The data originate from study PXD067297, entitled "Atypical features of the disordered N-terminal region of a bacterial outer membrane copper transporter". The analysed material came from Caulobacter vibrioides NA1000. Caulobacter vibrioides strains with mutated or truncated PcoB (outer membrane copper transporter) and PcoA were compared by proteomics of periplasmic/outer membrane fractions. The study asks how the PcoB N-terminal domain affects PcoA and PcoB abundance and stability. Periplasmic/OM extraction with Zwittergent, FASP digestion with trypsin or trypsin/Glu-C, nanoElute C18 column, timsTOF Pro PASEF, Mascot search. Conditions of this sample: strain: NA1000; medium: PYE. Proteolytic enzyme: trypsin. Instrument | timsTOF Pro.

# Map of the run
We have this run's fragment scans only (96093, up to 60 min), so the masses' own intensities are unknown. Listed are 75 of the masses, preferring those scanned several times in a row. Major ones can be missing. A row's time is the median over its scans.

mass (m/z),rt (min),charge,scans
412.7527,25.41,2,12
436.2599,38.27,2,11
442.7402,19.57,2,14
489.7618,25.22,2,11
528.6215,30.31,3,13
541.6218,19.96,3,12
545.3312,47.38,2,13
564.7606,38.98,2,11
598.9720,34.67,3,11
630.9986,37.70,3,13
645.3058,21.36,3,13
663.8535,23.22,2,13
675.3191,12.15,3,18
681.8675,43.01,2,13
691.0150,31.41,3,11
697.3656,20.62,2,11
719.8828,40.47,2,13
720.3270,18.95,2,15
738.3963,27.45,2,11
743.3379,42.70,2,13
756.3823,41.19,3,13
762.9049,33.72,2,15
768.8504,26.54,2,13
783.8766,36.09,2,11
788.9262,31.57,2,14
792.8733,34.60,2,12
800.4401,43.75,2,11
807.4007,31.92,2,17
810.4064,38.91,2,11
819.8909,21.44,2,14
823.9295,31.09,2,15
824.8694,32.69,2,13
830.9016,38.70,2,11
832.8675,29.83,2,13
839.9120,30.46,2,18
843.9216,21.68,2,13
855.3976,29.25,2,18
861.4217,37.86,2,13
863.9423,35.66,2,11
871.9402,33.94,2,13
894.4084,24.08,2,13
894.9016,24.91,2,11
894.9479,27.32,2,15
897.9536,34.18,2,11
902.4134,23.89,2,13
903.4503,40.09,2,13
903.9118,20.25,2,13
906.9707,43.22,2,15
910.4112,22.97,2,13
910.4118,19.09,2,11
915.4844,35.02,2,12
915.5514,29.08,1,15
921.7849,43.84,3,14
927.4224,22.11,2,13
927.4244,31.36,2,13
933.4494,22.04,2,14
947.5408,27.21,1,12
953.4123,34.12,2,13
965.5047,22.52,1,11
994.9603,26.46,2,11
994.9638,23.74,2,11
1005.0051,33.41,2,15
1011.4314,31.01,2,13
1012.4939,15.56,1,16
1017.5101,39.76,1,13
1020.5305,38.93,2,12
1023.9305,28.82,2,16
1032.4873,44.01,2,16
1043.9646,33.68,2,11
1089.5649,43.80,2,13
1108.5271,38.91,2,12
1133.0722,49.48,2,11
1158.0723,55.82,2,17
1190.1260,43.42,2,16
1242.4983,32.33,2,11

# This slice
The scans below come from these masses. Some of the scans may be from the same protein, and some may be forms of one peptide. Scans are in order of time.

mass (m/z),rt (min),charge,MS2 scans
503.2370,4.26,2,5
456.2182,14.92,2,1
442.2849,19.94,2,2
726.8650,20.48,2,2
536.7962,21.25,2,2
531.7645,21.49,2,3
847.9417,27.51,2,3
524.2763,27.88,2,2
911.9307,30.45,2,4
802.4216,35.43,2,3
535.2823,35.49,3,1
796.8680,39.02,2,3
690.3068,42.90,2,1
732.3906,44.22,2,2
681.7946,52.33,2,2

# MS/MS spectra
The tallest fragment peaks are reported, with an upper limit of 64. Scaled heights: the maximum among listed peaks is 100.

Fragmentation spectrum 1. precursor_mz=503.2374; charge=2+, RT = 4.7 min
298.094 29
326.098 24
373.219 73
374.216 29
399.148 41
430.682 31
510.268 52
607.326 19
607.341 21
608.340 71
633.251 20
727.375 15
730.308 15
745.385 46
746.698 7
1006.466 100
Ions assigned: 373.219 = y3, 399.148 = b3, 633.251 = b5, 607.326 = y5, 727.375 = y6-17, 730.308 = b6
Assignment: TC(+57.02)HPHPTR (0.90)
Protein: Dihydrolipoyl dehydrogenase (CCNA_00346, A0A0H3C3C8)

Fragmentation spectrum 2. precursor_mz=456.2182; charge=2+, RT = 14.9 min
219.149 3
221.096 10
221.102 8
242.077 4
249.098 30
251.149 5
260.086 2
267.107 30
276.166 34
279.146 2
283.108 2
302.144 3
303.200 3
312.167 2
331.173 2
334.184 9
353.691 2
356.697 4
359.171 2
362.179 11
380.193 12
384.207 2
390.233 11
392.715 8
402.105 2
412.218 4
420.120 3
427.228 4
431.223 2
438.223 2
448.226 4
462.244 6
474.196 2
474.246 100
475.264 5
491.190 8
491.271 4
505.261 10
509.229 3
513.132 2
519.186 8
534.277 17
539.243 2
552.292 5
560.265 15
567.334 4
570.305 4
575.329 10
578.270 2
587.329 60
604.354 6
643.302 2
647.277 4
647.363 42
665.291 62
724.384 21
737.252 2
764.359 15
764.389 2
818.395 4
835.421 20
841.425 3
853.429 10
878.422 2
Ions assigned: 665.291 = y6, 764.359 = y7, 390.233 = y4, 505.261 = y5, 647.277 = y6-18, 303.200 = y3, 219.149 = a2
Assignment: FVC(+57.02)DSGVK (0.99)
Protein: 2-nitropropane dioxygenase family protein (CCNA_01641, A0A0H3C7X3)

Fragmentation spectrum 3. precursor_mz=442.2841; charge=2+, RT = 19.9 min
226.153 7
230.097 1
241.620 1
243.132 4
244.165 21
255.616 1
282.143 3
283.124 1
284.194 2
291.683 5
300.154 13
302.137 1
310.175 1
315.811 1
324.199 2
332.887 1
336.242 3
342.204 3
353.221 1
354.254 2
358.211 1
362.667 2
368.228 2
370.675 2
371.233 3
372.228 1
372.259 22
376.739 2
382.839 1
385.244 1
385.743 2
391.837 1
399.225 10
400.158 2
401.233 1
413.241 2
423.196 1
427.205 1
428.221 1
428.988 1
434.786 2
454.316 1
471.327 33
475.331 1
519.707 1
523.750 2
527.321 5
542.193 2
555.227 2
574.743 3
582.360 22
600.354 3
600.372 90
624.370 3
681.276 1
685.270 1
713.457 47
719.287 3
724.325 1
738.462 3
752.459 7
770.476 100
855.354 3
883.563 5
Ions assigned: 770.476 = y7, 600.372 = y5, 713.457 = y6, 471.327 = y4, 372.259 = y3, 582.360 = y5-18, 244.165 = y2, 300.154 = int. GIE, 399.225 = int. GIEV, 752.459 = y7-18, 226.153 = y2-18, 883.563 = p, 291.683 = y5-18(2+), 243.132 = int. IE, 282.143 = int. GIE-18, 342.204 = int. IEV, 413.241 = b4, 385.743 = y7(2+), 376.739 = y7-18(2+), 284.194 = b3, 385.244 = a4
Assignment: LGIEVKPK (0.99)
Protein: Dihydrolipoyl dehydrogenase (CCNA_00346, A0A0H3C3C8)

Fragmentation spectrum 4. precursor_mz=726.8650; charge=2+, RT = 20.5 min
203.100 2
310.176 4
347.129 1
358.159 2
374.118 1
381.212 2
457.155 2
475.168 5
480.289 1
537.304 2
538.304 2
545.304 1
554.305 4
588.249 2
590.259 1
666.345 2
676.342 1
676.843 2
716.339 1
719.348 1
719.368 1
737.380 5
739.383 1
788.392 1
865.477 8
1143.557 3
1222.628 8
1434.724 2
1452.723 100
Ions assigned: 1452.723 = p, 1222.628 = y11, 865.477 = y8, 737.380 = y7, 475.168 = b4, 554.305 = y10(2+), 310.176 = y2, 1143.557 = b11, 588.249 = b5, 666.345 = y6, 457.155 = b4-18, 537.304 = y5, 381.212 = y3, 358.159 = int. DEL, 203.100 = a2, 719.368 = y7-18, 676.342 = y12(2+), 716.339 = b6, 374.118 = int. EDE, 545.304 = y10-18(2+)
Assignment: TEDELKAEGVAYK (0.99)
Protein: Dihydrolipoyl dehydrogenase (CCNA_00346, A0A0H3C3C8)

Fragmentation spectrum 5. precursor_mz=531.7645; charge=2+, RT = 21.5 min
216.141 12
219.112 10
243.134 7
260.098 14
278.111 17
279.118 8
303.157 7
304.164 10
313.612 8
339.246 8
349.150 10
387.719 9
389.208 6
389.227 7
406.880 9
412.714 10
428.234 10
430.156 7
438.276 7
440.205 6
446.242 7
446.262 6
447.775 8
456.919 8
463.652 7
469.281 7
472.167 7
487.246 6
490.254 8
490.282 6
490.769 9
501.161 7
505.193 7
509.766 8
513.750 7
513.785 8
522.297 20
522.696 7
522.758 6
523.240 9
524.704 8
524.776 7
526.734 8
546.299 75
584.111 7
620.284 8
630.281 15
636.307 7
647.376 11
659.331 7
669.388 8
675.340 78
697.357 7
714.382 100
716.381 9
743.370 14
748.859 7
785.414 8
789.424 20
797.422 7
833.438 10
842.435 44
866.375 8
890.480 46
Ions assigned: 714.382 = y6, 842.435 = y8, 278.111 = b3, 260.098 = b3-18, 412.714 = y8-18(2+), 349.150 = b4, 785.414 = y7, 697.357 = y6-17, 389.208 = y3, 522.758 = p-18(2+)
Assignment: GYGAPVEDVR (0.90)
Protein: ABC transporter ATP-binding protein (CCNA_01985, A0A0H3CAU5)

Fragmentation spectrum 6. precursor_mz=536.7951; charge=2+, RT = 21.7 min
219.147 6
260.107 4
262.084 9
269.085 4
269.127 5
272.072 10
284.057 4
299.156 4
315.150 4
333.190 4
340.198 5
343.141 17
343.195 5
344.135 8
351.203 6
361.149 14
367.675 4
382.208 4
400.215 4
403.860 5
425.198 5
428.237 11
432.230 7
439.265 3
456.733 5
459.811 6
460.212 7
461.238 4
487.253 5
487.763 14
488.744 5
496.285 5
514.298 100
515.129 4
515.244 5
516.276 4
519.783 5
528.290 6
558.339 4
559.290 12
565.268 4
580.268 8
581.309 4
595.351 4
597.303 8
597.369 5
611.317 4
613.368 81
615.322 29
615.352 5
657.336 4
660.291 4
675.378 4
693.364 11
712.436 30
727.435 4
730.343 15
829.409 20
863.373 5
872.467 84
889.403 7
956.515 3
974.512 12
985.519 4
Ions assigned: 514.298 = y5, 872.467 = y8, 613.368 = y6, 712.436 = y7, 343.141 = b3-18, 361.149 = b3, 559.290 = b5, 262.084 = int. TC(+57.02), 528.290 = p-17(2+), 343.195 = y3-17, 487.253 = y9(2+), 260.107 = int. C(+57.02)V, 400.215 = y4-17
Assignment: VTC(+57.02)VVPGNVK (0.99)
Protein: D-xylose 1-dehydrogenase (xylB, B8H1Z0)

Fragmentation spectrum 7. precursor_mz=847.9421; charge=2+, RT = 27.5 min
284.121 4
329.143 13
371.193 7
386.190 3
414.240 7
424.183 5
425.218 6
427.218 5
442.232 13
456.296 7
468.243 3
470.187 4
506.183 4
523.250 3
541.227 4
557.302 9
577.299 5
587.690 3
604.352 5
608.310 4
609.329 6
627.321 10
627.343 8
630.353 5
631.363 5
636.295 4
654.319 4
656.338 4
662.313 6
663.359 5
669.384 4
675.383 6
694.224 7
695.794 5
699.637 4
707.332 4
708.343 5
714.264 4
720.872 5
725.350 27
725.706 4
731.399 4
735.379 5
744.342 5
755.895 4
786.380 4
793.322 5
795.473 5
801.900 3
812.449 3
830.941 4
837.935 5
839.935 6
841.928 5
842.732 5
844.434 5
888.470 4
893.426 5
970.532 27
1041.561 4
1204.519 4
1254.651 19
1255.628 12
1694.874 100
Ions assigned: 1694.874 = p, 970.532 = y10, 725.350 = b8, 329.143 = int. AADA, 442.232 = b5, 627.321 = y13(2+), 371.193 = b4, 456.296 = y4, 893.426 = b10, 630.353 = y6, 636.295 = b7-18, 707.332 = b8-18, 731.399 = y7, 1041.561 = y11, 654.319 = b7, 523.250 = int. PDAPAA
Assignment: LAADAPDAPAATSSPIAR (0.90)
Protein: ABC transporter ATP-binding protein (CCNA_01985, A0A0H3CAU5)

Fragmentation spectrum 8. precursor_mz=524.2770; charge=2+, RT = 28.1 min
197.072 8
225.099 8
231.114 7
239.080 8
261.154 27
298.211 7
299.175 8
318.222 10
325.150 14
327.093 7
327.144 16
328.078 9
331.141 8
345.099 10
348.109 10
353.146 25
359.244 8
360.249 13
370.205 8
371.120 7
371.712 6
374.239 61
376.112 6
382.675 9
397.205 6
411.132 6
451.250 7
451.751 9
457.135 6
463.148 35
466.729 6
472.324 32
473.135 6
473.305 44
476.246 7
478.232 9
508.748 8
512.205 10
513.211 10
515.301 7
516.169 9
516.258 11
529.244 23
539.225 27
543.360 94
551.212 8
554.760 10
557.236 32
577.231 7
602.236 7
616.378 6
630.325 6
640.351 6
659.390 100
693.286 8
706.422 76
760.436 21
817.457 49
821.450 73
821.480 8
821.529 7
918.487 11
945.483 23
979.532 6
Ions assigned: 659.390 = y5, 374.239 = y3, 817.457 = y7, 473.305 = y4, 557.236 = b5-18, 261.154 = y2, 760.436 = y6, 918.487 = y8, 451.250 = y8-17(2+), 371.712 = y6-18(2+)
Assignment: ETGTWVLNK (0.99)
Protein: 2-nitropropane dioxygenase family protein (CCNA_01641, A0A0H3C7X3)

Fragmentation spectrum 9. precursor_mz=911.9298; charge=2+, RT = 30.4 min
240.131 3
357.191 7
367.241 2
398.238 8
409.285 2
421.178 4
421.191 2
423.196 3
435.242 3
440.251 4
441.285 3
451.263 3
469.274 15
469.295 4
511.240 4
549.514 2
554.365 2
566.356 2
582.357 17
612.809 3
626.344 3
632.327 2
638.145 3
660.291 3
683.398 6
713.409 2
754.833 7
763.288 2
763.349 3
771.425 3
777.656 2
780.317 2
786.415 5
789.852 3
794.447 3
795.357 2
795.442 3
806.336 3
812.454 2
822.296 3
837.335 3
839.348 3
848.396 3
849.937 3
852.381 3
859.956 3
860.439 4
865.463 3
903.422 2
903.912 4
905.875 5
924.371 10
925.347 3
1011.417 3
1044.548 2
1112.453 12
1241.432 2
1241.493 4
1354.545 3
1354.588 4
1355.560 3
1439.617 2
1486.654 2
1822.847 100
Ions assigned: 1822.847 = p, 582.357 = b7, 469.274 = b6, 1112.453 = y10, 924.371 = y8, 1241.493 = y11, 1354.588 = y12, 1011.417 = y9, 451.263 = b6-18, 794.447 = b9-18, 837.335 = y7, 812.454 = b9, 554.365 = a7, 780.317 = y6, 903.422 = p-17(2+), 763.288 = y6-17, 421.191 = y3
Assignment: AGGLGIIETSSGETENC(+57.02)K (0.90)
Protein: 2-nitropropane dioxygenase family protein (CCNA_01641, A0A0H3C7X3)

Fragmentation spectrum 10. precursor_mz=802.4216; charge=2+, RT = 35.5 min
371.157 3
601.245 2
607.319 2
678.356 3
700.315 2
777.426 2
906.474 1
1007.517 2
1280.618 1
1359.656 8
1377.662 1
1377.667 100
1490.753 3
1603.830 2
Ions assigned: 1359.656 = y13-18, 1490.753 = y14, 678.356 = y6, 1007.517 = y9, 1603.830 = p, 607.319 = y5, 777.426 = y7, 1280.618 = y12, 906.474 = y8, 1377.662 = y13
Assignment: ILPGTDTEVANAFQK (0.99)
Protein: Dihydrolipoyl dehydrogenase (CCNA_00346, A0A0H3C3C8)

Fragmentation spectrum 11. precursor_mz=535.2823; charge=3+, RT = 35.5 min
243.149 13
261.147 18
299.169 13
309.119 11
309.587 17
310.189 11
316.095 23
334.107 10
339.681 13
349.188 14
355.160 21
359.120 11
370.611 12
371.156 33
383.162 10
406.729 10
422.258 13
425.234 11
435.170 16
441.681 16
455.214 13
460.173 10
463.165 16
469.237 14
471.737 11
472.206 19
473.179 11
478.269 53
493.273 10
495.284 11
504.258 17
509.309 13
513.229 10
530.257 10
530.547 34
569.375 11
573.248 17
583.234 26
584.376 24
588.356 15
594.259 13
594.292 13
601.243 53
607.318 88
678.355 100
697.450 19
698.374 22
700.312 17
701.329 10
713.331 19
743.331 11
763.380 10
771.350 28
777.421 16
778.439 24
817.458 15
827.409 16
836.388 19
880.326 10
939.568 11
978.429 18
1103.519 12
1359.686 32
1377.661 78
The same neutral mass as scan 10, in a different charge state and at about the same time. Recurring here: scan 10's y5, y6, y7 and y13.
Ions assigned: 678.355 = y6, 607.318 = y5, 1377.661 = y13, 601.243 = int. PGTDTE, 371.156 = int. PGTD, 698.374 = b7, 472.206 = int. PGTDT, 504.258 = y9(2+), 777.421 = y7, 827.409 = b8, 339.681 = y6(2+), 493.273 = y4
Assignment: ILPGTDTEVANAFQK (0.99)
Protein: Dihydrolipoyl dehydrogenase (CCNA_00346, A0A0H3C3C8)

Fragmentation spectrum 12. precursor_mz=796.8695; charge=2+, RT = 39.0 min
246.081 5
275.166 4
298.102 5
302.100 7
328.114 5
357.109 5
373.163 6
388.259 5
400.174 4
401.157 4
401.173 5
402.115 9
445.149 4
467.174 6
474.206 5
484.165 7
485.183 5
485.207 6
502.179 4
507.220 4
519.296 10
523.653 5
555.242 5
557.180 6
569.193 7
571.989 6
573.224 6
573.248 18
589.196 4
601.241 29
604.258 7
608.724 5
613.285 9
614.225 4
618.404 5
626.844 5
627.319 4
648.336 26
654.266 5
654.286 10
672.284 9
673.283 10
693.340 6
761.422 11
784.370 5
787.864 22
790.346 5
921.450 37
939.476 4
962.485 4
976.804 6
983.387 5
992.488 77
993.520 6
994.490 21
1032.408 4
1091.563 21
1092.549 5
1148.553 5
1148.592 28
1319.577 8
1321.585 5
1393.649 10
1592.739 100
Ions assigned: 992.488 = y9, 921.450 = y8, 601.241 = b6, 1148.592 = y11, 648.336 = y6, 787.864 = p-18(2+), 1091.563 = y10, 573.248 = a6, 761.422 = y7, 519.296 = y5, 672.284 = b7, 302.100 = int. DEG, 484.165 = b5-18, 298.102 = b3-18, 654.266 = b7-18, 388.259 = y4, 502.179 = b5, 445.149 = b4, 275.166 = y3
Assignment: AEDEGVAC(+57.02)IEMIAGK (0.99)
Protein: Dihydrolipoyl dehydrogenase (CCNA_00346, A0A0H3C3C8)

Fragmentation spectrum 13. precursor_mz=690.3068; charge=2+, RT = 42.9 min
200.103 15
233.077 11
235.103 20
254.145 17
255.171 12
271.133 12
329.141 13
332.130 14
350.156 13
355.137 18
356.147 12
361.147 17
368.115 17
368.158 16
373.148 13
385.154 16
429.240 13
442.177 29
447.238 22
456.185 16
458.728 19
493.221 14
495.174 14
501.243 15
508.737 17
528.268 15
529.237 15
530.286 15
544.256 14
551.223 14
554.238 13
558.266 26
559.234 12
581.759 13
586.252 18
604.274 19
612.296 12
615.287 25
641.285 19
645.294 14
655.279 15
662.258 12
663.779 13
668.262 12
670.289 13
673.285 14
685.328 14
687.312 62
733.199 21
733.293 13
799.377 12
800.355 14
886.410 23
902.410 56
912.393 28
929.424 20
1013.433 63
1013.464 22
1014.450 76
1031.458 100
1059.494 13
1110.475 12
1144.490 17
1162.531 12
Ions assigned: 1031.458 = b10, 1014.450 = b10-17, 687.312 = b7, 442.177 = b5-17, 912.393 = b9-18, 558.266 = b6, 1013.464 = b10-18, 355.137 = int. EGW-18, 1144.490 = b11-18, 385.154 = b4-17, 200.103 = b2, 332.130 = y3-17, 373.148 = int. EGW, 670.289 = b7-17
Assignment: QAAMGVEGWTMQA (0.90)
Protein: Dihydrolipoyl dehydrogenase (CCNA_00346, A0A0H3C3C8)

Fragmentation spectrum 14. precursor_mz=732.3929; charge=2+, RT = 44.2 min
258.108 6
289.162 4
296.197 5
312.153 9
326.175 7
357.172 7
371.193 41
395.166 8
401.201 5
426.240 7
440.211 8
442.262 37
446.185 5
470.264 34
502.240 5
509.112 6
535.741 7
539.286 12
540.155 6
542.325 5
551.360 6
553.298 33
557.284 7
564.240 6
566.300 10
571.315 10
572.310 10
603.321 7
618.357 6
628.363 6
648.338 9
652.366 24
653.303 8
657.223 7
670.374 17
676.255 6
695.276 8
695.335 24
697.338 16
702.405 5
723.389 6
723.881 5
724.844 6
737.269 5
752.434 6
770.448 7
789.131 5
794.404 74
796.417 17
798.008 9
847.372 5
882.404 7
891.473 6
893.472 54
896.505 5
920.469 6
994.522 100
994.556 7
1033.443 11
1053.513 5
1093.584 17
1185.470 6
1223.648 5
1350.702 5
Ions assigned: 994.522 = y8, 794.404 = y6, 893.472 = y7, 371.193 = b4, 470.264 = b5, 553.298 = b6-18, 695.335 = y5, 652.366 = b7-18, 670.374 = b7, 1093.584 = y9, 566.300 = y4, 571.315 = b6, 258.108 = int. GAE, 723.389 = p-18(2+), 1350.702 = y12, 401.201 = int. AEVT, 723.881 = p-17(2+)
Assignment: LGAEVTVVEYLDR (0.99)
Protein: Dihydrolipoyl dehydrogenase (CCNA_00346, A0A0H3C3C8)

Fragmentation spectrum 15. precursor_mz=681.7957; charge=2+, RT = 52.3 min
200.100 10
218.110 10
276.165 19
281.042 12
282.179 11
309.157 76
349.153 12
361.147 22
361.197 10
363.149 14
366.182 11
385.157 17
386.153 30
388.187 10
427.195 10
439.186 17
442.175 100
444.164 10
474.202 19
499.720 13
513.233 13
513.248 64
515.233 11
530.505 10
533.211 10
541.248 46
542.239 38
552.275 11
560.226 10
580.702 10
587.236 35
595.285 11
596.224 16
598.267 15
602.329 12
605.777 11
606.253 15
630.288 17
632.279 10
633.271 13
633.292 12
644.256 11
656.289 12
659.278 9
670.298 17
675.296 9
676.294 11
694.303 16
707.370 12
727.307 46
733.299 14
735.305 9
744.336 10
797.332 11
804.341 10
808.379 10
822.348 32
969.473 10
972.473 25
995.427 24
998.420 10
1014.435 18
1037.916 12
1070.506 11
Against scan 13, this peptide measures about 17.02 Da lighter. Shifted by that mass: that scan's b6 to 541.248, b7 to 670.298, b10 to 1014.435.
Ions assigned: 442.175 = b5, 513.248 = a6, 727.307 = b8, 541.248 = b6, 822.348 = y7, 474.202 = int. EGWT, 1014.435 = b10, 385.157 = b4, 670.298 = b7, 349.153 = y3, 804.341 = y7-18, 218.110 = y2, 675.296 = y6-18
Assignment: (-17.03)-QAAMGVEGWTMQA (0.99)
Protein: Dihydrolipoyl dehydrogenase (CCNA_00346, A0A0H3C3C8)

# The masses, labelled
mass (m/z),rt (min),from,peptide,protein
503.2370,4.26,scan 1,TC(+57.02)HPHPTR,Dihydrolipoyl dehydrogenase (A0A0H3C3C8)
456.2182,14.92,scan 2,FVC(+57.02)DSGVK,2-nitropropane dioxygenase family protein (A0A0H3C7X3)
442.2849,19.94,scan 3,LGIEVKPK,Dihydrolipoyl dehydrogenase (A0A0H3C3C8)
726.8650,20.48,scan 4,TEDELKAEGVAYK,Dihydrolipoyl dehydrogenase (A0A0H3C3C8)
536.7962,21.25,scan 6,VTC(+57.02)VVPGNVK,xylB
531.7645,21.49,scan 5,GYGAPVEDVR,ABC transporter ATP-binding protein (A0A0H3CAU5)
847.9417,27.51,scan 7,LAADAPDAPAATSSPIAR,ABC transporter ATP-binding protein (A0A0H3CAU5)
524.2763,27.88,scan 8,ETGTWVLNK,2-nitropropane dioxygenase family protein (A0A0H3C7X3)
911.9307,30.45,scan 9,AGGLGIIETSSGETENC(+57.02)K,2-nitropropane dioxygenase family protein (A0A0H3C7X3)
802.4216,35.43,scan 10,ILPGTDTEVANAFQK,Dihydrolipoyl dehydrogenase (A0A0H3C3C8)
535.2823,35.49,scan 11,ILPGTDTEVANAFQK,Dihydrolipoyl dehydrogenase (A0A0H3C3C8)
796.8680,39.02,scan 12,AEDEGVAC(+57.02)IEMIAGK,Dihydrolipoyl dehydrogenase (A0A0H3C3C8)
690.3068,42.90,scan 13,QAAMGVEGWTMQA,Dihydrolipoyl dehydrogenase (A0A0H3C3C8)
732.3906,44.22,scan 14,LGAEVTVVEYLDR,Dihydrolipoyl dehydrogenase (A0A0H3C3C8)
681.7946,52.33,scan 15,(-17.03)-QAAMGVEGWTMQA,Dihydrolipoyl dehydrogenase (A0A0H3C3C8)

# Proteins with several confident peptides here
- Scans 1, 3, 4, 10, 11, 12, 13, 14 and 15: 7 peptides of Dihydrolipoyl dehydrogenase (CCNA_00346, A0A0H3C3C8). These scans cover residues 71-78, 196-223, 324-338, 363-375, 441-448 and 454-466 of its 466 residues.
- Scans 2, 8 and 9: 3 peptides of 2-nitropropane dioxygenase family protein (CCNA_01641, A0A0H3C7X3). These scans cover residues 35-52, 82-89 and 216-224 of its 311 residues.
- Scans 5 and 7: 2 peptides of ABC transporter ATP-binding protein (CCNA_01985, A0A0H3CAU5). These scans cover residues 274-291 and 385-394 of its 589 residues.